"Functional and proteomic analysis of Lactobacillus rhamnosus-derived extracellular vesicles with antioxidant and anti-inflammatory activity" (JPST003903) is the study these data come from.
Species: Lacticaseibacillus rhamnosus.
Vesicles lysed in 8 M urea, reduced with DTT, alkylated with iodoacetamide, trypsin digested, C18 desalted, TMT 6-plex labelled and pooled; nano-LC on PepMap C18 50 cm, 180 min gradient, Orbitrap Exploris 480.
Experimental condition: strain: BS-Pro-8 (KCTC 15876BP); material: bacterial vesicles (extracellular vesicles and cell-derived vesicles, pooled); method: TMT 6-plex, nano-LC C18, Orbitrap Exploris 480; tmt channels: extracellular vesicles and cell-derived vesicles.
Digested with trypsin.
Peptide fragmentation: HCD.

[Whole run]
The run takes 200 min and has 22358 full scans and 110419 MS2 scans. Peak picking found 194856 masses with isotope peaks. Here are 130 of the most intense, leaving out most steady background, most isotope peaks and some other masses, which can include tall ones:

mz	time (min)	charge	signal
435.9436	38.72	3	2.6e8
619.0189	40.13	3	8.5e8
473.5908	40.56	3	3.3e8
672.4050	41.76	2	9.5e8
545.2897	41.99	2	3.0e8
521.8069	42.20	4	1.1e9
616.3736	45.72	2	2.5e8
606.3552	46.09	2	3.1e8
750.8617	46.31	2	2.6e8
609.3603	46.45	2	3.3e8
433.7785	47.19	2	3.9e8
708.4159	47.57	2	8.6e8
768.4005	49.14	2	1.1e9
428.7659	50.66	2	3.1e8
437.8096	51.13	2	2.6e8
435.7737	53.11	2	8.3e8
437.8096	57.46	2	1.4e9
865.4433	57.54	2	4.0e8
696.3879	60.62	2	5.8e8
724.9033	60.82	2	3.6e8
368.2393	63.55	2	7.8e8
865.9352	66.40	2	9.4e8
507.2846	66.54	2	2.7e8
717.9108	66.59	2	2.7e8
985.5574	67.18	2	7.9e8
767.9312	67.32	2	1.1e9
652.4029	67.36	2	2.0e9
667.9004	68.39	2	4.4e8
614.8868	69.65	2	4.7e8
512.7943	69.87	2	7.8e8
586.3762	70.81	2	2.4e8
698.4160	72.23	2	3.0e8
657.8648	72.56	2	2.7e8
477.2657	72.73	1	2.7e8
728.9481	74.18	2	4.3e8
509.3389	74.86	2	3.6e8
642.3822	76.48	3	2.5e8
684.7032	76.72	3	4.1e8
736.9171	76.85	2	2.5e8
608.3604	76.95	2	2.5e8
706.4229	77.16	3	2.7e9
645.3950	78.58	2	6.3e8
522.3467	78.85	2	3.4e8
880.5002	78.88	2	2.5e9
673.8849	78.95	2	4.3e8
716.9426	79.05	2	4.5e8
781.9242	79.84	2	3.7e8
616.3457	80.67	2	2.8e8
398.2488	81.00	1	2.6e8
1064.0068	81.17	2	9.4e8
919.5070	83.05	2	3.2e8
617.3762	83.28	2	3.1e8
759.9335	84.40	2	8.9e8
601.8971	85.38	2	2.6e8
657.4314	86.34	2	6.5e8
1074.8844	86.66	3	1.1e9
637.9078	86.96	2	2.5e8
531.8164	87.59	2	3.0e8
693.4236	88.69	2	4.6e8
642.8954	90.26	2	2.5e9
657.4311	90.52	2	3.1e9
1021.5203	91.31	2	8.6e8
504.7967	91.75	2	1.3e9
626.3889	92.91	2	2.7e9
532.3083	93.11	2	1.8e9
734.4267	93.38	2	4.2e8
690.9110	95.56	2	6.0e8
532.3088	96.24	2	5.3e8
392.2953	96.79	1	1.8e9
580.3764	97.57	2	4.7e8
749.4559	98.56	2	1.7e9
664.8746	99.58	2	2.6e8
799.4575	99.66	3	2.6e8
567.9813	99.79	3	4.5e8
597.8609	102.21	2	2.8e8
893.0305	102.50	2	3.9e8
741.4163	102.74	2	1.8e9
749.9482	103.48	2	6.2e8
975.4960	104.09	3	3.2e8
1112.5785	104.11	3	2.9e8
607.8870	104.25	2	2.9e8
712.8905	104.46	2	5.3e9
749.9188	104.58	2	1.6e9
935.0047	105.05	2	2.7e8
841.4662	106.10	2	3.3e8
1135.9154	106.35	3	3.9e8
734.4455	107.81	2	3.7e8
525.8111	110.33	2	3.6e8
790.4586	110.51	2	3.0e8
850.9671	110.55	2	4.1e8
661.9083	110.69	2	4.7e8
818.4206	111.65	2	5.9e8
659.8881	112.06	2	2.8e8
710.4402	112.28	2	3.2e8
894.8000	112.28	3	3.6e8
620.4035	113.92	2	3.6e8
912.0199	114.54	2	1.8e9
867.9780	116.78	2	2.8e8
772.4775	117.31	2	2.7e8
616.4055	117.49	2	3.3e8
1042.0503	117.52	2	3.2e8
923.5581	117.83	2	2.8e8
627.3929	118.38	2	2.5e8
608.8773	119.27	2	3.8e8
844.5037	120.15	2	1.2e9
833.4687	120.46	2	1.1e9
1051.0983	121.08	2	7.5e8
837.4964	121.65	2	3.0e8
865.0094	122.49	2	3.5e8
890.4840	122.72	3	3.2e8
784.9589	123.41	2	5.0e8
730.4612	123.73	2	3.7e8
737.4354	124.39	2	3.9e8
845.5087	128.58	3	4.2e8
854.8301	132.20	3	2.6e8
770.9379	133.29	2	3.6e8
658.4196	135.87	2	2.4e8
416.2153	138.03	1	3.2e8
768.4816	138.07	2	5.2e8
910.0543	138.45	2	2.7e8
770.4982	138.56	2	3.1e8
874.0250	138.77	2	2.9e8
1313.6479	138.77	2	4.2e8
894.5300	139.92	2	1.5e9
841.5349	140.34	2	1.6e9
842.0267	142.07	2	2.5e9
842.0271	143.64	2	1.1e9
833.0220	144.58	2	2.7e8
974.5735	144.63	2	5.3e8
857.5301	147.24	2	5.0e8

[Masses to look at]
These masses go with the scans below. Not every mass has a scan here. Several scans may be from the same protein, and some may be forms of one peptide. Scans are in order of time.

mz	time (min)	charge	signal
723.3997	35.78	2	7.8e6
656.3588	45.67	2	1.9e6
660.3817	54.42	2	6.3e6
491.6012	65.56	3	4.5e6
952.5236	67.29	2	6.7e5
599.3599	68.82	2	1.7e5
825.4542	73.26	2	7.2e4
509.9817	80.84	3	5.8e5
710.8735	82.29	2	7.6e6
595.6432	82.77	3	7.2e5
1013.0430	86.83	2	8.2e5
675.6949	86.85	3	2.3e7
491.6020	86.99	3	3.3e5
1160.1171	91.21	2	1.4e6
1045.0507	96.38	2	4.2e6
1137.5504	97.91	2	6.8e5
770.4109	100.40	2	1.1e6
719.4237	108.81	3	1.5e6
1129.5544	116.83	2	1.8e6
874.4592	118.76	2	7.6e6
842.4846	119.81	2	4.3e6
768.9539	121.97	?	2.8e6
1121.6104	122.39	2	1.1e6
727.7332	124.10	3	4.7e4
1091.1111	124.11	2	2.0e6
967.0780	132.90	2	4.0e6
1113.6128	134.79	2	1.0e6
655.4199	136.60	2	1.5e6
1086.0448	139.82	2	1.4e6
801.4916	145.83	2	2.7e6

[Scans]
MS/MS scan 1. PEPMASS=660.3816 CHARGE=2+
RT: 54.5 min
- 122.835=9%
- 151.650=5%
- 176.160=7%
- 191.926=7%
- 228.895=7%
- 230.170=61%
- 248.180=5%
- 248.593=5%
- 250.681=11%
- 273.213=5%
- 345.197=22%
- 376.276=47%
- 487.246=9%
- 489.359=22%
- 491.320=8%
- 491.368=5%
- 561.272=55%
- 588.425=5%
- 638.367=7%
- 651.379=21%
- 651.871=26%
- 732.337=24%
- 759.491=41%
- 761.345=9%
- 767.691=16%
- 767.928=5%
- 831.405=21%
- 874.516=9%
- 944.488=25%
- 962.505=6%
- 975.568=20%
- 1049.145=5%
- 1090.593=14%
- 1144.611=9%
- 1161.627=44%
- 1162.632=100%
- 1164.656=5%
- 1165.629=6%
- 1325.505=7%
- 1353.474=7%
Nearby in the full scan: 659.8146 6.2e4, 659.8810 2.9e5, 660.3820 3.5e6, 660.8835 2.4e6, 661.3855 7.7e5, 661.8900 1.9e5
Plausible peptides: {"(+229.16)-DTDGNVIK(+229.16)": 0.99}
From: Bifunctional protein GlmU (glmU, A0AB74I9C1)
Interpreted peaks: 376.276 -> y1 +K(+229.16) | 489.359 -> y2 +I | 588.425 -> y3 +V | 759.491 -> y5 +GN | 874.516 -> y6 +D | 975.568 -> y7 +T | 345.197 -> b1 +(+229.16)-D | 561.272 -> b3 +TD | 732.337 -> b5 +GN | 831.405 -> b6 +V | 944.488 -> b7 +I | 651.379 -> precursor-H2O 2+ | 651.871 -> precursor-NH3 2+ | 230.170 -> cleaved tag

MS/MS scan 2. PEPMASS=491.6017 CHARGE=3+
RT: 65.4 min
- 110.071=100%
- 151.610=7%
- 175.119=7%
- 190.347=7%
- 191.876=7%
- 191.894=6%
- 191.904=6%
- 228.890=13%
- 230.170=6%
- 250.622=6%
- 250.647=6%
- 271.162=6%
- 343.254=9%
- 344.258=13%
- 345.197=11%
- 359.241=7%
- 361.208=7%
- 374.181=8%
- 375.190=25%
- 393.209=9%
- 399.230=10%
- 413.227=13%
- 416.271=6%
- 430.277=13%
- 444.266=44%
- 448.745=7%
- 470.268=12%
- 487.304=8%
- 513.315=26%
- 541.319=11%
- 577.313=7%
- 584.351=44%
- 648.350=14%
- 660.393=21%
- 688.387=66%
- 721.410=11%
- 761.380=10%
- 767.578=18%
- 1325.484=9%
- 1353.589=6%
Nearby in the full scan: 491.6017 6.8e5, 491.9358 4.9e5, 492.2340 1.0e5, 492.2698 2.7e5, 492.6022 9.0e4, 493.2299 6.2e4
Plausible peptides: {"(+229.16)-DVPFHAM(+15.99)AIAR": 0.99}
From: Bifunctional protein GlmU (glmU, A0AB74I9C1)
Interpreted peaks: 175.119 -> y1 +R | 359.241 -> y3 +IA | 430.277 -> y4 +A | 577.313 -> y5 +M(+15.99) | 648.350 -> y6 +A | 393.209 -> y7 2+ +H | 345.197 -> b1 +(+229.16)-D | 444.266 -> b2 +V | 541.319 -> b3 +P | 688.387 -> b4 +F | 413.227 -> b5 2+ +H | 448.745 -> b6 2+ +A | 513.315 -> y5-CH4SO | 584.351 -> y6-CH4SO | 721.410 -> y7-CH4SO | 361.208 -> y7-CH4SO 2+ | 416.271 -> a2 | 660.393 -> a4 | 470.268 -> precursor-CH4SO 3+ | 110.071 -> H immonium | 230.170 -> cleaved tag

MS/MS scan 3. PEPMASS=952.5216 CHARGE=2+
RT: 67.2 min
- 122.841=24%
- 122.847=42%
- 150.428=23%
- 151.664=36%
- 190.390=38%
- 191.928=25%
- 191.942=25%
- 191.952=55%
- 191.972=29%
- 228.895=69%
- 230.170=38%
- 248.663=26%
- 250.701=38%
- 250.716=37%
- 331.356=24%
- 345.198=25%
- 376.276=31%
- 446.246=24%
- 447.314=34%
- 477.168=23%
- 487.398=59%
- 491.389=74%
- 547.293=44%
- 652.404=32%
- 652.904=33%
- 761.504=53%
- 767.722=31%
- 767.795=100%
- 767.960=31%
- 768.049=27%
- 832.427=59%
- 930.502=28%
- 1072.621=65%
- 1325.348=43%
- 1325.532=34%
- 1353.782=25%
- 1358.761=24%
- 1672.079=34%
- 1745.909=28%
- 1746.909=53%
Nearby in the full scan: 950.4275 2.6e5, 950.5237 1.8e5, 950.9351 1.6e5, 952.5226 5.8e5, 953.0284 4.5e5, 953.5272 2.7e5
Plausible peptides: {"(+229.16)-DTTPSTPGQTELAK(+229.16)": 0.85}
From: Peptidase T (pepT, A0A508YWT0)
Interpreted peaks: 376.276 -> y1 +K(+229.16) | 447.314 -> y2 +A | 1072.621 -> y8 | 345.198 -> b1 +(+229.16)-D | 446.246 -> b2 +T | 547.293 -> b3 +T | 832.427 -> b6 +PST | 230.170 -> cleaved tag

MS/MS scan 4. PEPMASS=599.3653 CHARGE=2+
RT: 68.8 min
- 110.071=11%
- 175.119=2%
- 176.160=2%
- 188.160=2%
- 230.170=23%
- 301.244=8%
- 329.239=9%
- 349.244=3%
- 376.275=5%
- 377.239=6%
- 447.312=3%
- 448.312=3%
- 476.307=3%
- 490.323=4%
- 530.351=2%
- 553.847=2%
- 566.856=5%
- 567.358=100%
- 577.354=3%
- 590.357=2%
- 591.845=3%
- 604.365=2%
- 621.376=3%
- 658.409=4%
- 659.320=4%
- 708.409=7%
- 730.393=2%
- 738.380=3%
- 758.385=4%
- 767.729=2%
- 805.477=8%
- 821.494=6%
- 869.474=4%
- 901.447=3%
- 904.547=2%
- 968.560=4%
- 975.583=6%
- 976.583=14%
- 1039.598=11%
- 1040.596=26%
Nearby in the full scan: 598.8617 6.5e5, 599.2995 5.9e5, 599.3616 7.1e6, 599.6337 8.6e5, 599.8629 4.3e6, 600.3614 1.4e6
Plausible peptides: {"(+229.16)-FISGSTK(+229.16)": 0.90}
From: Large ribosomal subunit protein bL31B (rpmE2, A0AAC9M2D8)
Interpreted peaks: 376.275 -> y1 +K(+229.16) | 621.376 -> y4 +GST | 708.409 -> y5 +S | 821.494 -> y6 +I | 377.239 -> b1 +(+229.16)-F | 490.323 -> b2 +I | 577.354 -> b3 +S | 349.244 -> a1 | 590.357 -> precursor-H2O 2+ | 230.170 -> cleaved tag
Another precursor seems to contribute: (+229.16)-EENGVHYFDTTVR [z=3] - 175.119 -> y1 | 659.320 -> b4 | 738.380 -> y6 | 758.385 -> b5 | 901.447 -> y7

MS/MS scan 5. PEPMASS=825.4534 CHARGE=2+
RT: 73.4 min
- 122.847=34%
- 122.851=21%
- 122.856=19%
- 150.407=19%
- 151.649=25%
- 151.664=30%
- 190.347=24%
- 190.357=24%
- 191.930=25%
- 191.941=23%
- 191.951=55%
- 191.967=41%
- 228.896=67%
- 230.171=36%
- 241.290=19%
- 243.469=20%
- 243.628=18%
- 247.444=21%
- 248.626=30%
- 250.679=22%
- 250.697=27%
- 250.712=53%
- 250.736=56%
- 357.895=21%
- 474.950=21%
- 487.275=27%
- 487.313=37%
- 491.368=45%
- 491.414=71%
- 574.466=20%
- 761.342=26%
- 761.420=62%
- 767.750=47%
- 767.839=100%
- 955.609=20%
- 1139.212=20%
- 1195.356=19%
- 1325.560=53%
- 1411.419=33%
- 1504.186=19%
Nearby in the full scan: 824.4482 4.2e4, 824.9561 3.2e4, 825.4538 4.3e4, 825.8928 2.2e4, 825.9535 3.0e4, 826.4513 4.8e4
Plausible peptides: no confident match

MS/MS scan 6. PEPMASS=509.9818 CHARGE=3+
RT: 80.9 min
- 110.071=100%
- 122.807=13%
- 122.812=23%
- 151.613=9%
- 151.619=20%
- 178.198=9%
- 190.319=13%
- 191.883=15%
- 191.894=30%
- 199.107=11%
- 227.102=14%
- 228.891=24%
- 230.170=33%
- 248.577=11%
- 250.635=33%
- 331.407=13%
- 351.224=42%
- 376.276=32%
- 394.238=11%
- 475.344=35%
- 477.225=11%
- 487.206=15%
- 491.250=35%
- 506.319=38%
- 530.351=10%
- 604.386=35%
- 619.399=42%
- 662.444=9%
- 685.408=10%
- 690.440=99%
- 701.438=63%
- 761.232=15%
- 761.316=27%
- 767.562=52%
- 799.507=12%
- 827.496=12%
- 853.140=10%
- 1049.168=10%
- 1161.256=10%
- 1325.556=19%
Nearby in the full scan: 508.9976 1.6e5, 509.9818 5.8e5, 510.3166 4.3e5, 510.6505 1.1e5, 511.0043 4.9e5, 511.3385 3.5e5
Plausible peptides: {"(+229.16)-YLLAHPEVK(+229.16)": 0.99}
From: Peptidase T (pepT, A0A508YWT0)
Interpreted peaks: 376.276 -> y1 +K(+229.16) | 475.344 -> y2 +V | 604.386 -> y3 +E | 701.438 -> y4 +P | 351.224 -> y4 2+ | 506.319 -> b2 +(+229.16)-YL | 619.399 -> b3 +L | 690.440 -> b4 +A | 827.496 -> b5 +H | 662.444 -> a4 | 799.507 -> a5 | 199.107 -> internal PE-CO | 227.102 -> internal PE | 110.071 -> H immonium | 230.170 -> cleaved tag

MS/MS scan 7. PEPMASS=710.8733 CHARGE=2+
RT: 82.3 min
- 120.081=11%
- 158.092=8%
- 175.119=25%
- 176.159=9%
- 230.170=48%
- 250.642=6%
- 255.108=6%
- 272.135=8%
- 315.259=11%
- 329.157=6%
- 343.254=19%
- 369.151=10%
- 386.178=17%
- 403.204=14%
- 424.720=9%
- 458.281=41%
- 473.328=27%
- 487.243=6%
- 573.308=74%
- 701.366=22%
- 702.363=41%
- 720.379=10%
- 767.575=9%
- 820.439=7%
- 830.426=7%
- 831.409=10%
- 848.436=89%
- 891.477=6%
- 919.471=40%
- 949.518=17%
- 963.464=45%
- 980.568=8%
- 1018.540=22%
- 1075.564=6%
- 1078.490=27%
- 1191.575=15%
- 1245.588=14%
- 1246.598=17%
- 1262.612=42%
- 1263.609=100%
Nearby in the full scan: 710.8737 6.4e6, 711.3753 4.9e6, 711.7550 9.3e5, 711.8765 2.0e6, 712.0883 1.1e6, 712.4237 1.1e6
Plausible peptides: {"(+229.16)-LDDQFAVGGNR": 0.99}
From: Glucose-6-phosphate 1-dehydrogenase (zwf, A0AAP7FYX4)
Interpreted peaks: 175.119 -> y1 +R | 403.204 -> y4 +GGN | 720.379 -> y7 +FAV | 424.720 -> y8 2+ +Q | 963.464 -> y9 +D | 1078.490 -> y10 +D | 343.254 -> b1 +(+229.16)-L | 458.281 -> b2 +D | 573.308 -> b3 +D | 701.366 -> b4 +Q | 848.436 -> b5 +F | 919.471 -> b6 +A | 1018.540 -> b7 +V | 1075.564 -> b8 +G | 158.092 -> y1-NH3 | 272.135 -> y2-NH3 | 329.157 -> y3-NH3 | 386.178 -> y4-NH3 | 830.426 -> b5-H2O | 831.409 -> b5-NH3 | 315.259 -> a1 | 820.439 -> a5 | 891.477 -> a6 | 702.363 -> precursor-NH3 2+ | 120.081 -> F immonium | 230.170 -> cleaved tag

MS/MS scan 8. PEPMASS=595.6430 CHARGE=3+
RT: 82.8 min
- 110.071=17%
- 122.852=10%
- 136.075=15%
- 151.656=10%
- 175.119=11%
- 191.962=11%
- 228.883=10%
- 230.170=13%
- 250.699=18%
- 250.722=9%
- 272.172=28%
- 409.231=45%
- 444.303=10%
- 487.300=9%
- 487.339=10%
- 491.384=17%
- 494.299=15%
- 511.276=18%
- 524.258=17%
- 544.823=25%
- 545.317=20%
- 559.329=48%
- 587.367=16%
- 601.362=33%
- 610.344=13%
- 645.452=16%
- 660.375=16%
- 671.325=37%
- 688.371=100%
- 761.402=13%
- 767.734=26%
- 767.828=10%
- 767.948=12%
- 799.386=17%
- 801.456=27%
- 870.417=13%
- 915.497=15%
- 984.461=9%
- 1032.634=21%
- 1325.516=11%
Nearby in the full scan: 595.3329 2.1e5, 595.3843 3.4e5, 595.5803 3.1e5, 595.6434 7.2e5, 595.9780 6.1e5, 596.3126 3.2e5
Plausible peptides: {"(+229.16)-TIDELNAQFDHPR": 0.99}
From: Peptidase T (pepT, A0A508YWT0)
Interpreted peaks: 175.119 -> y1 +R | 272.172 -> y2 +P | 409.231 -> y3 +H | 524.258 -> y4 +D | 671.325 -> y5 +F | 799.386 -> y6 +Q | 870.417 -> y7 +A | 984.461 -> y8 +N | 444.303 -> b2 +(+229.16)-TI | 559.329 -> b3 +D | 688.371 -> b4 +E | 801.456 -> b5 +L | 915.497 -> b6 +N | 660.375 -> a4 | 110.071 -> H immonium | 230.170 -> cleaved tag

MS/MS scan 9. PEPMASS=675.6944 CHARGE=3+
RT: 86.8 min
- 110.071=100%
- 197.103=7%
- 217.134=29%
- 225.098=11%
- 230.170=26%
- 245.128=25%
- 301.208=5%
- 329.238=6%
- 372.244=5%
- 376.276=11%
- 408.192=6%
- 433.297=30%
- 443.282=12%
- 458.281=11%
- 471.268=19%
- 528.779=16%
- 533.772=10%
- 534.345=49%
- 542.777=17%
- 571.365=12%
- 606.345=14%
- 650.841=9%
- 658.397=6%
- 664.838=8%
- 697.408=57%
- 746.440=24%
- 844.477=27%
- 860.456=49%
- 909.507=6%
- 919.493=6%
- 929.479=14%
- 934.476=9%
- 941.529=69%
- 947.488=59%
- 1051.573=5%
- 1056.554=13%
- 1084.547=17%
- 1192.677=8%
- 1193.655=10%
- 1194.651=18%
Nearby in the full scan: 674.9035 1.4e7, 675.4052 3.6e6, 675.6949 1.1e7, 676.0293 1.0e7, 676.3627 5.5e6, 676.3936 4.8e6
Plausible peptides: {"(+229.16)-VEISSDSHPFYTGK(+229.16)": 0.99}
From: Large ribosomal subunit protein bL31B (rpmE2, A0AAC9M2D8)
Interpreted peaks: 376.276 -> y1 +K(+229.16) | 433.297 -> y2 +G | 534.345 -> y3 +T | 697.408 -> y4 +Y | 844.477 -> y5 +F | 941.529 -> y6 +P | 471.268 -> y6 2+ | 329.238 -> b1 +(+229.16)-V | 458.281 -> b2 +E | 571.365 -> b3 +I | 658.397 -> b4 +S | 860.456 -> b6 +SD | 947.488 -> b7 +S | 1084.547 -> b8 +H | 542.777 -> b8 2+ | 664.838 -> b10 2+ +PF | 929.479 -> b7-H2O | 533.772 -> b8-H2O 2+ | 919.493 -> a7 | 1056.554 -> a8 | 197.103 -> internal SH-CO | 217.134 -> internal PF-CO | 225.098 -> internal SH | 245.128 -> internal PF | 408.192 -> internal PFY | 110.071 -> H immonium | 230.170 -> cleaved tag
Another precursor seems to contribute: (+229.16)-AAAYPWSK(+229.16) [z=2] - 372.244 -> b2 | 443.282 -> b3 | 606.345 -> b4 | 746.440 -> y4 | 909.507 -> y5 | 1051.573 -> y7

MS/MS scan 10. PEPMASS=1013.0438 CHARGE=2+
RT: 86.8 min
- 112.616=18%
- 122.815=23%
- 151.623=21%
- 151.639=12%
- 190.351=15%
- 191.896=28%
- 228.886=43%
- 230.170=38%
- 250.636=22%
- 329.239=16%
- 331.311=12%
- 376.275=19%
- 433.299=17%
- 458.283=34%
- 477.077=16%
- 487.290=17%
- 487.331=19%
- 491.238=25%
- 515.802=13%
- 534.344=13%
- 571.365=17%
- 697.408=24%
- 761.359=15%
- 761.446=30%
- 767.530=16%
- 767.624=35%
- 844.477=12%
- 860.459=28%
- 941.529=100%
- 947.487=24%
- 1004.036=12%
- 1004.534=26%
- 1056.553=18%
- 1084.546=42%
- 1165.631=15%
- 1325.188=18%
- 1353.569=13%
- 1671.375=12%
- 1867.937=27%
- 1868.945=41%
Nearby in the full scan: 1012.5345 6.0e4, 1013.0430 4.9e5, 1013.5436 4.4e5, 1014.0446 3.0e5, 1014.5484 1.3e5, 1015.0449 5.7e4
Same neutral mass as scan 9, at another charge and at about the same time. Shared peaks include that scan's b7, b8, y1, y2, y3, y4, y5 and y6.
Plausible peptides: {"(+229.16)-VEISSDSHPFYTGK(+229.16)": 0.99}
From: Large ribosomal subunit protein bL31B (rpmE2, A0AAC9M2D8)
Interpreted peaks: 376.275 -> y1 +K(+229.16) | 433.299 -> y2 +G | 534.344 -> y3 +T | 697.408 -> y4 +Y | 844.477 -> y5 +F | 941.529 -> y6 +P | 329.239 -> b1 +(+229.16)-V | 458.283 -> b2 +E | 571.365 -> b3 +I | 860.459 -> b6 +SSD | 947.487 -> b7 +S | 1084.546 -> b8 +H | 1056.553 -> a8 | 1004.036 -> precursor-H2O 2+ | 230.170 -> cleaved tag | 1004.534 -> precursor-H2O 2+ isotope

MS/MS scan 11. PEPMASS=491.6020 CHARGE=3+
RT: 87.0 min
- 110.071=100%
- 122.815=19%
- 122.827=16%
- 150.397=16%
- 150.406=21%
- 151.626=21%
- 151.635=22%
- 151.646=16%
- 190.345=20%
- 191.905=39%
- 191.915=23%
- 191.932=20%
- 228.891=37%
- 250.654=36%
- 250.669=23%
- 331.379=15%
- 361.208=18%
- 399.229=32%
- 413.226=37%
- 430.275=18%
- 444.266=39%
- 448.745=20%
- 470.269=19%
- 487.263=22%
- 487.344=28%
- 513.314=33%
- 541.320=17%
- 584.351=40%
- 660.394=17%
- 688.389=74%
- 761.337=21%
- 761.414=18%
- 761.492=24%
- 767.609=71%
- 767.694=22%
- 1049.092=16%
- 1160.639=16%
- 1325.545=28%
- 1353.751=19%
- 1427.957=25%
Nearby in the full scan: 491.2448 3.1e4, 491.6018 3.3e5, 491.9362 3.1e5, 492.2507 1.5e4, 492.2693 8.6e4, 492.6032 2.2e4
The same precursor as scan 2, but 22 min later. Recurring here: that scan's b2, b3, b4, b5 2+, b6 2+ and y4.
Plausible peptides: {"(+229.16)-DVPFHAM(+15.99)AIAR": 0.99}
From: Bifunctional protein GlmU (glmU, A0AB74I9C1)
Interpreted peaks: 430.275 -> y4 | 444.266 -> b2 +(+229.16)-DV | 541.320 -> b3 +P | 688.389 -> b4 +F | 413.226 -> b5 2+ +H | 448.745 -> b6 2+ +A | 513.314 -> y5-CH4SO | 584.351 -> y6-CH4SO | 660.394 -> a4 | 470.269 -> precursor-CH4SO 3+ | 110.071 -> H immonium

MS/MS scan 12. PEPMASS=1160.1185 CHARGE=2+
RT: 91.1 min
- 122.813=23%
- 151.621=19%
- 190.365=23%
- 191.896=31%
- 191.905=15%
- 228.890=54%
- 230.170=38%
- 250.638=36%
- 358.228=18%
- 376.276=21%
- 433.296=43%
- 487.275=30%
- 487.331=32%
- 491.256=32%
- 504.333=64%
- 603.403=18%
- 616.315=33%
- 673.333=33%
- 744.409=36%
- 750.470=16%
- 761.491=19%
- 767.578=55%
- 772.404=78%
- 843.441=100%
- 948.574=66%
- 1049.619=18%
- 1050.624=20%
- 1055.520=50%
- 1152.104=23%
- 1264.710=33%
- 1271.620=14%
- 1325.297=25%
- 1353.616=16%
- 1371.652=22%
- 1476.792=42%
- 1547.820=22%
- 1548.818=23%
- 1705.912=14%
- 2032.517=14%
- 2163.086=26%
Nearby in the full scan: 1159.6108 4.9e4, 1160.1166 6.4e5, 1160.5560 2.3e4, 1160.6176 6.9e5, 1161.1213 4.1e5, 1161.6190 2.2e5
Plausible peptides: {"(+229.16)-QEEGVAPDSQTPTFVAGK(+229.16)": 0.99}
From: Glucose-6-phosphate 1-dehydrogenase (zwf, A0AAP7FYX4)
Interpreted peaks: 376.276 -> y1 +K(+229.16) | 433.296 -> y2 +G | 504.333 -> y3 +A | 603.403 -> y4 +V | 750.470 -> y5 +F | 948.574 -> y7 +PT | 1049.619 -> y8 +T | 1264.710 -> y10 +SQ | 1476.792 -> y12 +PD | 1547.820 -> y13 +A | 358.228 -> b1 +(+229.16)-Q | 487.275 -> b2 +E | 616.315 -> b3 +E | 673.333 -> b4 +G | 772.404 -> b5 +V | 843.441 -> b6 +A | 1055.520 -> b8 +PD | 1371.652 -> b11 +SQT | 744.409 -> a5 | 230.170 -> cleaved tag | 1050.624 -> y8 isotope | 1548.818 -> y13 isotope

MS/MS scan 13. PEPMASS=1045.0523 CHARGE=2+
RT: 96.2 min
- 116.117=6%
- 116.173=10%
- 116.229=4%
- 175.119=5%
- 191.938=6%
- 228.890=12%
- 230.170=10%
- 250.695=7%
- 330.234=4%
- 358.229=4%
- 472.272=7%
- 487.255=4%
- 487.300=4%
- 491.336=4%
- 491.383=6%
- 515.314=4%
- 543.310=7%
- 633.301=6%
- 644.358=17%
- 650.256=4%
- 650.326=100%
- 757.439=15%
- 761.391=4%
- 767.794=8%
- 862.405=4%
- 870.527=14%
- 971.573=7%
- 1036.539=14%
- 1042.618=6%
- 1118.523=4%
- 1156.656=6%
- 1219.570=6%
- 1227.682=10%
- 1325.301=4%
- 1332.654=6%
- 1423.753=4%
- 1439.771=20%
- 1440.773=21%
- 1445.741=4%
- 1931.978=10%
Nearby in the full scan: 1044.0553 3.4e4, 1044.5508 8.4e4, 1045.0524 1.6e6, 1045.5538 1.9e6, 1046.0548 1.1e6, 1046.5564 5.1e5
Plausible peptides: {"(+229.16)-GANATILTANAPDPTGYGR": 0.99}
From: Bifunctional protein GlmU (glmU, A0AB74I9C1)
Interpreted peaks: 175.119 -> y1 +R | 650.326 -> y6 | 862.405 -> y8 +PD | 1118.523 -> y11 +ANA | 1219.570 -> y12 +T | 1332.654 -> y13 +L | 1445.741 -> y14 +I | 358.229 -> b2 +(+229.16)-GA | 472.272 -> b3 +N | 543.310 -> b4 +A | 644.358 -> b5 +T | 757.439 -> b6 +I | 870.527 -> b7 +L | 971.573 -> b8 +T | 1042.618 -> b9 +A | 1156.656 -> b10 +N | 1227.682 -> b11 +A | 1439.771 -> b13 +PD | 633.301 -> y6-NH3 | 330.234 -> a2 | 515.314 -> a4 | 1036.539 -> precursor-NH3 2+ | 230.170 -> cleaved tag | 1440.773 -> b13 isotope

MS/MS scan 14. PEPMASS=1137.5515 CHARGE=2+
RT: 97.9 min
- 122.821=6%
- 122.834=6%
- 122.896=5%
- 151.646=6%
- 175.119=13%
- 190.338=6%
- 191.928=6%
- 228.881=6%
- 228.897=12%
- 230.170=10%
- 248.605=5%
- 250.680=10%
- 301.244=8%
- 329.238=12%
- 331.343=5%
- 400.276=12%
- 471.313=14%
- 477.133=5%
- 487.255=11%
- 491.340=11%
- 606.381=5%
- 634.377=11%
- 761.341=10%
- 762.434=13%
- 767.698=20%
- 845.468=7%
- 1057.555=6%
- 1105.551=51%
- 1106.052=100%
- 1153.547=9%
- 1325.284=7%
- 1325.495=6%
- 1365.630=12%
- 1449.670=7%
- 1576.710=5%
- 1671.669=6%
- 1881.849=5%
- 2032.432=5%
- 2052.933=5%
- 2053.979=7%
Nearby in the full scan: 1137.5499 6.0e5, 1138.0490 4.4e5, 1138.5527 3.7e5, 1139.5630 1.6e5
Plausible peptides: {"(+229.16)-VAAYQM(+15.99)PDYTESLGVNDR": 0.90}
From: Bifunctional protein GlmU (glmU, A0AB74I9C1)
Interpreted peaks: 175.119 -> y1 +R | 1153.547 -> y10 | 1365.630 -> y12 +PD | 329.238 -> b1 +(+229.16)-V | 400.276 -> b2 +A | 471.313 -> b3 +A | 634.377 -> b4 +Y | 762.434 -> b5 +Q | 845.468 -> b6-CH4SO | 1057.555 -> b8-CH4SO | 301.244 -> a1 | 606.381 -> a4 | 1105.551 -> precursor-CH4SO 2+ | 230.170 -> cleaved tag | 1106.052 -> precursor-CH4SO 2+ isotope

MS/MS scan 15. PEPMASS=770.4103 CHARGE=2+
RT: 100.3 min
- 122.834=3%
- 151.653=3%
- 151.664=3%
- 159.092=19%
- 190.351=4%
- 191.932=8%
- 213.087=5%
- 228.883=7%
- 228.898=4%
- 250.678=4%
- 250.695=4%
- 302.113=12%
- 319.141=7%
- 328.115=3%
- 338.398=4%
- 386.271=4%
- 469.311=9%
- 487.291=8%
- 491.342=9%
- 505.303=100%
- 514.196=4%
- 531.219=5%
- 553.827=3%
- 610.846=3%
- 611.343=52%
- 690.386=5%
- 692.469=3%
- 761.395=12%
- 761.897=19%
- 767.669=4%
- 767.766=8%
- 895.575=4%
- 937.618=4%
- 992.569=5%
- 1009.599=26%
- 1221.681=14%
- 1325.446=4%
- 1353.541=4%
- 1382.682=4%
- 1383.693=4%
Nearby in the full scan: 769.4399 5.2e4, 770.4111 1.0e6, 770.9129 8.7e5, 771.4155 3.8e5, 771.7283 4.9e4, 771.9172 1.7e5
Plausible peptides: {"(+229.16)-RLPLANDPDWN": 0.90}
From: Bifunctional protein GlmU (glmU, A0AB74I9C1)
Interpreted peaks: 319.141 -> y2 +WN | 531.219 -> y4 +PD | 386.271 -> b1 +(+229.16)-R | 1009.599 -> b7 | 505.303 -> b7 2+ | 553.827 -> b8 2+ +P | 1221.681 -> b9 +D | 611.343 -> b9 2+ | 302.113 -> y2-NH3 | 514.196 -> y4-NH3 | 692.469 -> b4-NH3 | 992.569 -> b7-NH3 | 761.897 -> precursor-NH3 2+ | 213.087 -> internal DP | 328.115 -> internal DPD | 159.092 -> W immonium

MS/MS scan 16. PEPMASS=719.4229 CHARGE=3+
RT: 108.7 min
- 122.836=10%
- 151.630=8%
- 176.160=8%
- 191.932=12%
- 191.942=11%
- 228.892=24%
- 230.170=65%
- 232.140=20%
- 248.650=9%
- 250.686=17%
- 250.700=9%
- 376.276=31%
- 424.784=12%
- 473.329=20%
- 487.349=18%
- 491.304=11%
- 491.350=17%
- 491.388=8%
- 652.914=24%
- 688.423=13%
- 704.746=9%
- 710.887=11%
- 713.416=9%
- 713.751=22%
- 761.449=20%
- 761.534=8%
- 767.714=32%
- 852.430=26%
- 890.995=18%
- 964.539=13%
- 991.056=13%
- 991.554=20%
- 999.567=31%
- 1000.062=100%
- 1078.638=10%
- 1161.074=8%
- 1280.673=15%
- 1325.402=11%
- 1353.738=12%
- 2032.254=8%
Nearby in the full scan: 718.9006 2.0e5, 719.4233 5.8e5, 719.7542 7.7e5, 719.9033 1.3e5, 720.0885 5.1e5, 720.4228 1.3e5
Plausible peptides: {"(+229.16)-SFTATDILTEK(+229.16)DK(+229.16)": 0.90}
From: Glucose-6-phosphate 1-dehydrogenase (zwf, A0AAP7FYX4)
Interpreted peaks: 376.276 -> y1 +K(+229.16) | 491.304 -> y2 +D | 424.784 -> y3 2+ +K(+229.16) | 652.914 -> y7 2+ | 852.430 -> b6 | 890.995 -> b12 2+ | 713.416 -> precursor-H2O 3+ | 230.170 -> cleaved tag | 713.751 -> precursor-H2O 3+ isotope

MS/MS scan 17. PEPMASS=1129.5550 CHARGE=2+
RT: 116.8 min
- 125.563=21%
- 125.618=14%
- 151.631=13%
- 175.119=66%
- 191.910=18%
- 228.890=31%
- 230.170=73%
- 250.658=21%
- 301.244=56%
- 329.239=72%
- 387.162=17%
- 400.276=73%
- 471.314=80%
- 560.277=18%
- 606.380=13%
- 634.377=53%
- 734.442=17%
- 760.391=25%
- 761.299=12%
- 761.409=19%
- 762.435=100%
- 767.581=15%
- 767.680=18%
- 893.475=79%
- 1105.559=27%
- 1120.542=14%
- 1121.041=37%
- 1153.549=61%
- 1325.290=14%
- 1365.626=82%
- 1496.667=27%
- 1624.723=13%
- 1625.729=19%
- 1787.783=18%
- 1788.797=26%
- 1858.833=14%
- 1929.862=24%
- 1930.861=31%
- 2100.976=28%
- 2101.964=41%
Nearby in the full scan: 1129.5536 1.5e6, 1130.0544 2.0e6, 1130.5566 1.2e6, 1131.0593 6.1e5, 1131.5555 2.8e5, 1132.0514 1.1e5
Relative to scan 14, this peptide measures about 15.99 Da lighter. The peaks in common include scan 14's b1, b2, b3, b4, b5, y1, y10 and y12.
Plausible peptides: {"(+229.16)-VAAYQMPDYTESLGVNDR": 0.99}
From: Bifunctional protein GlmU (glmU, A0AB74I9C1)
Interpreted peaks: 175.119 -> y1 +R | 560.277 -> y5 | 760.391 -> y7 +SL | 1153.549 -> y10 +YTE | 1365.626 -> y12 +PD | 1496.667 -> y13 +M | 1624.723 -> y14 +Q | 1787.783 -> y15 +Y | 1858.833 -> y16 +A | 1929.862 -> y17 +A | 329.239 -> b1 +(+229.16)-V | 400.276 -> b2 +A | 471.314 -> b3 +A | 634.377 -> b4 +Y | 762.435 -> b5 +Q | 893.475 -> b6 +M | 1105.559 -> b8 +PD | 387.162 -> y3-NH3 | 301.244 -> a1 | 606.380 -> a4 | 734.442 -> a5 | 1120.542 -> precursor-H2O 2+ | 1121.041 -> precursor-NH3 2+ | 230.170 -> cleaved tag | 1625.729 -> y14 isotope | 1788.797 -> y15 isotope | 1930.861 -> y17 isotope

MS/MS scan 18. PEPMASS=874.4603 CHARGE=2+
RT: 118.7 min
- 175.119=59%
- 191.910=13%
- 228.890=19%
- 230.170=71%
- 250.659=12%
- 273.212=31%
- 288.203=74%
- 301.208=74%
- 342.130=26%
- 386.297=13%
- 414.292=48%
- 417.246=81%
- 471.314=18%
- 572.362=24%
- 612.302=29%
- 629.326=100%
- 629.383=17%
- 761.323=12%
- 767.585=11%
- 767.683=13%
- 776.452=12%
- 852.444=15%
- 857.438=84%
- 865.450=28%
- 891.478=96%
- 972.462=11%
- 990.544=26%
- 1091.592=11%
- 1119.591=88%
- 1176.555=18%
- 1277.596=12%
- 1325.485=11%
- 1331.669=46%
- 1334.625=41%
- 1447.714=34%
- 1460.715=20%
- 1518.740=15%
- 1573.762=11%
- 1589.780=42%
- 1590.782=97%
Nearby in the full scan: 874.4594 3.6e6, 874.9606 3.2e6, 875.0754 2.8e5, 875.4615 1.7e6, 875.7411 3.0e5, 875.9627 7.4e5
Plausible peptides: {"(+229.16)-ALGTGFDVEPDELR": 0.99}
From: Glucose-6-phosphate 1-dehydrogenase (zwf, A0AAP7FYX4)
Interpreted peaks: 175.119 -> y1 +R | 288.203 -> y2 +L | 417.246 -> y3 +E | 629.326 -> y5 +PD | 857.438 -> y7 +VE | 972.462 -> y8 +D | 1176.555 -> y10 +GF | 1277.596 -> y11 +T | 1334.625 -> y12 +G | 1447.714 -> y13 +L | 301.208 -> b1 +(+229.16)-A | 414.292 -> b2 +L | 471.314 -> b3 +G | 572.362 -> b4 +T | 629.383 -> b5 +G | 776.452 -> b6 +F | 891.478 -> b7 +D | 990.544 -> b8 +V | 1119.591 -> b9 +E | 1331.669 -> b11 +PD | 1460.715 -> b12 +E | 612.302 -> y5-NH3 | 273.212 -> a1 | 386.297 -> a2 | 1091.592 -> a9 | 865.450 -> precursor-H2O 2+ | 342.130 -> internal EPD | 230.170 -> cleaved tag

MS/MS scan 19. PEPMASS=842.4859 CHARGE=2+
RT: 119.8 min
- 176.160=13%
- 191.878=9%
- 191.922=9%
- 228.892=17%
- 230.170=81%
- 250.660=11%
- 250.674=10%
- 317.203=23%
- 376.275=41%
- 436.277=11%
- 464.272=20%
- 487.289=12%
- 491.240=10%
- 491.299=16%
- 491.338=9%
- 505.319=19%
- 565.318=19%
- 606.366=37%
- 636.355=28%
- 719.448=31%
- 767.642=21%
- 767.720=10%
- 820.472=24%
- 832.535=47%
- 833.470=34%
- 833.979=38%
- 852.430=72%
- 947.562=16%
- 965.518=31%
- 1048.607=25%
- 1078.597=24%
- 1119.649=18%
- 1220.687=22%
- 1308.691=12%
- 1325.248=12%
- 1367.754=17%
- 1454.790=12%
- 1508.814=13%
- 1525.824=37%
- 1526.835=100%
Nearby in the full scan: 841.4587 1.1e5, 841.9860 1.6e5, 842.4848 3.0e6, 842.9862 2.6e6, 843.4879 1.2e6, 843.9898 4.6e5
Plausible peptides: {"(+229.16)-SFTATDILTEK(+229.16)": 0.99}
From: Glucose-6-phosphate 1-dehydrogenase (zwf, A0AAP7FYX4)
Interpreted peaks: 376.275 -> y1 +K(+229.16) | 505.319 -> y2 +E | 606.366 -> y3 +T | 719.448 -> y4 +L | 832.535 -> y5 +I | 947.562 -> y6 +D | 1048.607 -> y7 +T | 1119.649 -> y8 +A | 1220.687 -> y9 +T | 1367.754 -> y10 +F | 317.203 -> b1 +(+229.16)-S | 464.272 -> b2 +F | 565.318 -> b3 +T | 636.355 -> b4 +A | 852.430 -> b6 +TD | 965.518 -> b7 +I | 1078.597 -> b8 +L | 1308.691 -> b10 +TE | 436.277 -> a2 | 833.470 -> precursor-H2O 2+ | 230.170 -> cleaved tag

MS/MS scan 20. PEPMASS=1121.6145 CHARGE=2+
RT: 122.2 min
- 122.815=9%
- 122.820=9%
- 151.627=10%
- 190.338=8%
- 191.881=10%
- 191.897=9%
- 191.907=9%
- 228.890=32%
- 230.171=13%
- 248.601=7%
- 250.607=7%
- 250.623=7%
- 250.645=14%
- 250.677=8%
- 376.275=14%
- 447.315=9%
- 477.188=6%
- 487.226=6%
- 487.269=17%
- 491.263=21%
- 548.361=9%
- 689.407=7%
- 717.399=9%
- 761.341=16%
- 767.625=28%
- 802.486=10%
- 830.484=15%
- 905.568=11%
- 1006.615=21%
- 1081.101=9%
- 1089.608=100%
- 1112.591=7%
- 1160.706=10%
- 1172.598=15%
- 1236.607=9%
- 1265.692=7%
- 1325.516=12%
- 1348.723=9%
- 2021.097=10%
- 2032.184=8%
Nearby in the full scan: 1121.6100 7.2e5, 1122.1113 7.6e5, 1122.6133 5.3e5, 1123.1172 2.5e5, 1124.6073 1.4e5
Plausible peptides: {"(+229.16)-EGSTLIM(+15.99)SGDTPLFTAK(+229.16)": 0.90}
From: Bifunctional protein GlmU (glmU, A0AB74I9C1)
Interpreted peaks: 376.275 -> y1 +K(+229.16) | 447.315 -> y2 +A | 548.361 -> y3 +T | 905.568 -> y6 +PLF | 1006.615 -> y7 +T | 1265.692 -> y10 +SGD | 717.399 -> b5 | 830.484 -> b6 +I | 1236.607 -> b10 | 1172.598 -> b10-CH4SO | 689.407 -> a5 | 802.486 -> a6 | 1089.608 -> precursor-CH4SO 2+ | 230.171 -> cleaved tag

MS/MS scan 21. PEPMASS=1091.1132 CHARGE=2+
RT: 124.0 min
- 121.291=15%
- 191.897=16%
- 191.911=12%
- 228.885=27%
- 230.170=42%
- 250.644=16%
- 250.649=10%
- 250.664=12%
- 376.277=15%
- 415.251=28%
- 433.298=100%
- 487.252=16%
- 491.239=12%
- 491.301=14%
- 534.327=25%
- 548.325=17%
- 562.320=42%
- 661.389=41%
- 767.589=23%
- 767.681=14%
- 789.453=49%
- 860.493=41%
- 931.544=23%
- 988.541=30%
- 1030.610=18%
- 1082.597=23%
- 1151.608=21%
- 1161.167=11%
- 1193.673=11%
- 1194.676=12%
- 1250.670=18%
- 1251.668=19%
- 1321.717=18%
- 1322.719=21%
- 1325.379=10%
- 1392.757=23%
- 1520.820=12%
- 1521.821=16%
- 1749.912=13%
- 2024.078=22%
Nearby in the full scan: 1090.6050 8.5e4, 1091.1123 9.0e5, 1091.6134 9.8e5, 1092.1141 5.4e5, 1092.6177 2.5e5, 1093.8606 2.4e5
Plausible peptides: {"(+229.16)-ANFVQAQYVAAQIDGK(+229.16)": 0.99}
From: Glucose-6-phosphate 1-dehydrogenase (zwf, A0AAP7FYX4)
Interpreted peaks: 376.277 -> y1 +K(+229.16) | 433.298 -> y2 +G | 548.325 -> y3 +D | 931.544 -> y7 | 1030.610 -> y8 +V | 1193.673 -> y9 +Y | 415.251 -> b2 +(+229.16)-AN | 562.320 -> b3 +F | 661.389 -> b4 +V | 789.453 -> b5 +Q | 860.493 -> b6 +A | 988.541 -> b7 +Q | 1151.608 -> b8 +Y | 1250.670 -> b9 +V | 1321.717 -> b10 +A | 1392.757 -> b11 +A | 1520.820 -> b12 +Q | 534.327 -> a3 | 1082.597 -> precursor-NH3 2+ | 230.170 -> cleaved tag | 1194.676 -> y9 isotope | 1251.668 -> b9 isotope | 1322.719 -> b10 isotope | 1521.821 -> b12 isotope

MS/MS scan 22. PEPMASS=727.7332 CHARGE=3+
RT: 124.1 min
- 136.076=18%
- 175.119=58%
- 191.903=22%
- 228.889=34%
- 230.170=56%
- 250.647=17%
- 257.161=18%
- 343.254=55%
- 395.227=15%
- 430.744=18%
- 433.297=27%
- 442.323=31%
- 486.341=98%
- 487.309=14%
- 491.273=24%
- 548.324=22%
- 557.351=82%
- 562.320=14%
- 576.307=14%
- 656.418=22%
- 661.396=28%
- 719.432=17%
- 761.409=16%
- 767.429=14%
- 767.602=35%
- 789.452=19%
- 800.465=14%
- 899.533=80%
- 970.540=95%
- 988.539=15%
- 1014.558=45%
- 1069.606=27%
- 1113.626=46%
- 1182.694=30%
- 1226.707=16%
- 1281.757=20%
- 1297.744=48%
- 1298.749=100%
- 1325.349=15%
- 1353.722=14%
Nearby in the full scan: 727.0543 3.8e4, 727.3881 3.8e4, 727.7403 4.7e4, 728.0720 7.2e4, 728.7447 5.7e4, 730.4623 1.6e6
Same neutral mass as scan 21, in a different charge state and at about the same time. Recurring here: that scan's b3, b4, b5, b7, y2 and y3.
Plausible peptides: {"(+229.16)-ANFVQAQYVAAQIDGK(+229.16)": 0.90}
From: Glucose-6-phosphate 1-dehydrogenase (zwf, A0AAP7FYX4)
Interpreted peaks: 433.297 -> y2 +GK(+229.16) | 548.324 -> y3 +D | 562.320 -> b3 +(+229.16)-ANF | 661.396 -> b4 +V | 789.452 -> b5 +Q | 988.539 -> b7 +AQ | 970.540 -> b7-H2O | 136.076 -> Y immonium | 230.170 -> cleaved tag
Another precursor seems to contribute: (+229.16)-LVDVAQDVIVR [z=2] - 175.119 -> y1 | 442.323 -> b2 | 486.341 -> y4 | 557.351 -> b3 | 656.418 -> b4 | 800.465 -> y7 | 899.533 -> y8 | 1014.558 -> y9 | 1069.606 -> b8 | 1113.626 -> y10 | 1182.694 -> b9 | 1281.757 -> b10

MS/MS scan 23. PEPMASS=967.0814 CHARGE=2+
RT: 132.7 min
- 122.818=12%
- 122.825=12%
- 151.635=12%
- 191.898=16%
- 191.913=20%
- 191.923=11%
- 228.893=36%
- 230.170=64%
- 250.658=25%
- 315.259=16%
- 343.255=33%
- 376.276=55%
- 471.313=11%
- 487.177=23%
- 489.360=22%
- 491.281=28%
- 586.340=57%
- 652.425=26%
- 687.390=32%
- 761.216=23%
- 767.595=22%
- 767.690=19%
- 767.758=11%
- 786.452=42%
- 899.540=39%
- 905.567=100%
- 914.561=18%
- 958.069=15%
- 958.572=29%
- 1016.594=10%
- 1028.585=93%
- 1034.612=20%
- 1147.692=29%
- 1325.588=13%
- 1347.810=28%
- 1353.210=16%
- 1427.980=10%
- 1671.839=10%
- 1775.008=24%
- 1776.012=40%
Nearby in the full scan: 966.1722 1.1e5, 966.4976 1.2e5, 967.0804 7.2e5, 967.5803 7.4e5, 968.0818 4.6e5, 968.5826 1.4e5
Plausible peptides: {"(+229.16)-IGADTVIEPGVYLK(+229.16)": 0.99}
From: Bifunctional protein GlmU (glmU, A0AB74I9C1)
Interpreted peaks: 376.276 -> y1 +K(+229.16) | 489.360 -> y2 +L | 652.425 -> y3 +Y | 905.567 -> y6 +PGV | 1034.612 -> y7 +E | 1147.692 -> y8 +I | 1347.810 -> y10 +TV | 343.255 -> b1 +(+229.16)-I | 471.313 -> b3 +GA | 586.340 -> b4 +D | 687.390 -> b5 +T | 786.452 -> b6 +V | 899.540 -> b7 +I | 1028.585 -> b8 +E | 1016.594 -> y7-H2O | 315.259 -> a1 | 958.069 -> precursor-H2O 2+ | 230.170 -> cleaved tag | 958.572 -> precursor-H2O 2+ isotope

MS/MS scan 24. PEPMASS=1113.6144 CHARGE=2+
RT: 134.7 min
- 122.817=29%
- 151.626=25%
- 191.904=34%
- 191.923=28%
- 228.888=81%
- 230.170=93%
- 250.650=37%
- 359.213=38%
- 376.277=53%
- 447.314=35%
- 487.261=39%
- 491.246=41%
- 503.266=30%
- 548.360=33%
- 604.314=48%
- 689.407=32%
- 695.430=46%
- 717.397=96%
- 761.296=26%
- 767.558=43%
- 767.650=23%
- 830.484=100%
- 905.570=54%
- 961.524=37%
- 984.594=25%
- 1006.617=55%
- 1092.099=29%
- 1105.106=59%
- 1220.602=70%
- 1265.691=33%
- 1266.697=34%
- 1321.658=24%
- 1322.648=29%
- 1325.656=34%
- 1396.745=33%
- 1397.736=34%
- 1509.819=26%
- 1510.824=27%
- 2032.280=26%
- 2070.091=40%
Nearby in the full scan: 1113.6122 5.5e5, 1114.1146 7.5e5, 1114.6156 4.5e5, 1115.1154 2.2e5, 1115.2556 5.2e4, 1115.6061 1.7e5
Compared with scan 20, this peptide measures about 16.00 Da lighter. Recurring here: that scan's b5, b6, y1, y2, y3, y6, y7 and y10. Moved by the same mass: scan 20's b10 to 1220.602.
Plausible peptides: {"(+229.16)-EGSTLIMSGDTPLFTAK(+229.16)": 0.99}
From: Bifunctional protein GlmU (glmU, A0AB74I9C1)
Interpreted peaks: 376.277 -> y1 +K(+229.16) | 447.314 -> y2 +A | 548.360 -> y3 +T | 695.430 -> y4 +F | 905.570 -> y6 +PL | 1006.617 -> y7 +T | 1265.691 -> y10 +SGD | 1396.745 -> y11 +M | 1509.819 -> y12 +I | 359.213 -> b1 +(+229.16)-E | 503.266 -> b3 +GS | 604.314 -> b4 +T | 717.397 -> b5 +L | 830.484 -> b6 +I | 961.524 -> b7 +M | 1220.602 -> b10 +SGD | 1321.658 -> b11 +T | 689.407 -> a5 | 1105.106 -> precursor-NH3 2+ | 230.170 -> cleaved tag | 1266.697 -> y10 isotope | 1510.824 -> y12 isotope

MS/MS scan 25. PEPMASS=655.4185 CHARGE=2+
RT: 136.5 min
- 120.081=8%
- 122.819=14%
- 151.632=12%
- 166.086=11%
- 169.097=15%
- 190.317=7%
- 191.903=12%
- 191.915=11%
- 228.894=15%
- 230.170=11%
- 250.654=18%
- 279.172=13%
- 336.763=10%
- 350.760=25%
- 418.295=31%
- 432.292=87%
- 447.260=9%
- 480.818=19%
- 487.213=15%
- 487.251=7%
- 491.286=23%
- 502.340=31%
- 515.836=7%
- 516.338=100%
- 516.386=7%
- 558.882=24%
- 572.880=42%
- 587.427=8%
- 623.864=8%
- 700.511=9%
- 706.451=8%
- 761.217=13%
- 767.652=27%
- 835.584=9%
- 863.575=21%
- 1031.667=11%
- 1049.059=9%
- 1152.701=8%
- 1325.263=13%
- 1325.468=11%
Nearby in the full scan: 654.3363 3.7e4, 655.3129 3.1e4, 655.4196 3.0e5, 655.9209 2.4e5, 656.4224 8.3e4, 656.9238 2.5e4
Plausible peptides: {"(+229.16)-K(+229.16)LYPALF": 0.99}
From: Glucose-6-phosphate 1-dehydrogenase (zwf, A0AAP7FYX4)
Interpreted peaks: 166.086 -> y1 +F | 279.172 -> y2 +L | 447.260 -> y4 +PA | 587.427 -> b1 +(+229.16)-K(+229.16) | 700.511 -> b2 +L | 863.575 -> b3 +Y | 480.818 -> b4 2+ +P | 1031.667 -> b5 +A | 516.338 -> b5 2+ | 572.880 -> b6 2+ +L | 835.584 -> a3 | 120.081 -> F immonium | 230.170 -> cleaved tag

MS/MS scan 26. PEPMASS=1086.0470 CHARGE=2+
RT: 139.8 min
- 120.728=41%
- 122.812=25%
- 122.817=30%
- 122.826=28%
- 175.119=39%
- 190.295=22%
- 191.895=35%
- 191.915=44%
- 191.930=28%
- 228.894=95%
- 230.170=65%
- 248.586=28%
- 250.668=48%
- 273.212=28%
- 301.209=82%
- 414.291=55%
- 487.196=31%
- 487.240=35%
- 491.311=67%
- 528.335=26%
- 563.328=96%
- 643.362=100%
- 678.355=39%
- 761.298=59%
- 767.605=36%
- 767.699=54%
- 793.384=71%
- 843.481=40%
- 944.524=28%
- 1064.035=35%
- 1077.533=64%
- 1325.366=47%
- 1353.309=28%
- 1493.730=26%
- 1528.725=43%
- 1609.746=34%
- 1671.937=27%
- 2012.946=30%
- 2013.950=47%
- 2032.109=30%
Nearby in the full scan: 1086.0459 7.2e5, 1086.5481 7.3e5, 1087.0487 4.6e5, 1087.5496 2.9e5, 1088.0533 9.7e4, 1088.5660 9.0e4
Plausible peptides: {"(+229.16)-ALNDSLTATFDDDQIFR": 0.99}
From: Glucose-6-phosphate 1-dehydrogenase (zwf, A0AAP7FYX4)
Interpreted peaks: 175.119 -> y1 +R | 563.328 -> y4 +QIF | 678.355 -> y5 +D | 793.384 -> y6 +D | 1528.725 -> y13 | 301.209 -> b1 +(+229.16)-A | 414.291 -> b2 +L | 528.335 -> b3 +N | 643.362 -> b4 +D | 843.481 -> b6 +SL | 944.524 -> b7 +T | 1493.730 -> b12 | 273.212 -> a1 | 1077.533 -> precursor-NH3 2+ | 230.170 -> cleaved tag

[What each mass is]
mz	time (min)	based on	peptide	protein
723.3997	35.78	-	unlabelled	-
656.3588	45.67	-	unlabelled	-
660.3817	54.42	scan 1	(+229.16)-DTDGNVIK(+229.16)	glmU
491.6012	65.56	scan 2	(+229.16)-DVPFHAM(+15.99)AIAR	glmU
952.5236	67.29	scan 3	(+229.16)-DTTPSTPGQTELAK(+229.16)	pepT
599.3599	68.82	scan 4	(+229.16)-FISGSTK(+229.16)	rpmE2
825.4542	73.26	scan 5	unlabelled	-
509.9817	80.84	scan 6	(+229.16)-YLLAHPEVK(+229.16)	pepT
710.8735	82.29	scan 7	(+229.16)-LDDQFAVGGNR	zwf
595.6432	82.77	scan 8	(+229.16)-TIDELNAQFDHPR	pepT
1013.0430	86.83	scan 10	(+229.16)-VEISSDSHPFYTGK(+229.16)	rpmE2
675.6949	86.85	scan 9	(+229.16)-VEISSDSHPFYTGK(+229.16)	rpmE2
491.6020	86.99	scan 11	(+229.16)-DVPFHAM(+15.99)AIAR	glmU
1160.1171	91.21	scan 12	(+229.16)-QEEGVAPDSQTPTFVAGK(+229.16)	zwf
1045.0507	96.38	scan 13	(+229.16)-GANATILTANAPDPTGYGR	glmU
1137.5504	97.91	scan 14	(+229.16)-VAAYQM(+15.99)PDYTESLGVNDR	glmU
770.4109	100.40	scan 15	(+229.16)-RLPLANDPDWN	glmU
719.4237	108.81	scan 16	(+229.16)-SFTATDILTEK(+229.16)DK(+229.16)	zwf
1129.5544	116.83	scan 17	(+229.16)-VAAYQMPDYTESLGVNDR	glmU
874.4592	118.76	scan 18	(+229.16)-ALGTGFDVEPDELR	zwf
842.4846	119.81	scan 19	(+229.16)-SFTATDILTEK(+229.16)	zwf
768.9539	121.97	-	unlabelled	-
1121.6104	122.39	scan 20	(+229.16)-EGSTLIM(+15.99)SGDTPLFTAK(+229.16)	glmU
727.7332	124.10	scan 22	(+229.16)-ANFVQAQYVAAQIDGK(+229.16)	zwf
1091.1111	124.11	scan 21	(+229.16)-ANFVQAQYVAAQIDGK(+229.16)	zwf
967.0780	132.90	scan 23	(+229.16)-IGADTVIEPGVYLK(+229.16)	glmU
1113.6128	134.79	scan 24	(+229.16)-EGSTLIMSGDTPLFTAK(+229.16)	glmU
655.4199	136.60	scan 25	(+229.16)-K(+229.16)LYPALF	zwf
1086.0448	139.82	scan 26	(+229.16)-ALNDSLTATFDDDQIFR	zwf
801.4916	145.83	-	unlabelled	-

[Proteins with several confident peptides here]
- Scans 1, 2, 11, 13, 14, 15, 17, 20, 23 and 24: 7 peptides of Bifunctional protein GlmU (glmU, A0AB74I9C1). These scans cover residues 94-110, 123-141, 145-152, 213-230, 269-282, 430-440 and 452-462 of its 462 residues.
- Scans 3, 6 and 8: 3 peptides of Peptidase T (pepT, A0A508YWT0). These scans cover residues 29-42, 159-167 and 303-315 of its 415 residues.
- Scans 4, 9 and 10: 2 peptides of Large ribosomal subunit protein bL31B (rpmE2, A0AAC9M2D8). These scans cover residues 23-29 and 48-61 of its 83 residues.
- Scans 7, 12, 16, 18, 19, 21, 22, 25 and 26: 8 peptides of Glucose-6-phosphate 1-dehydrogenase (zwf, A0AAP7FYX4). These scans cover residues 22-28, 103-113, 160-176, 256-268, 283-298, 305-322 and 391-404 of its 495 residues.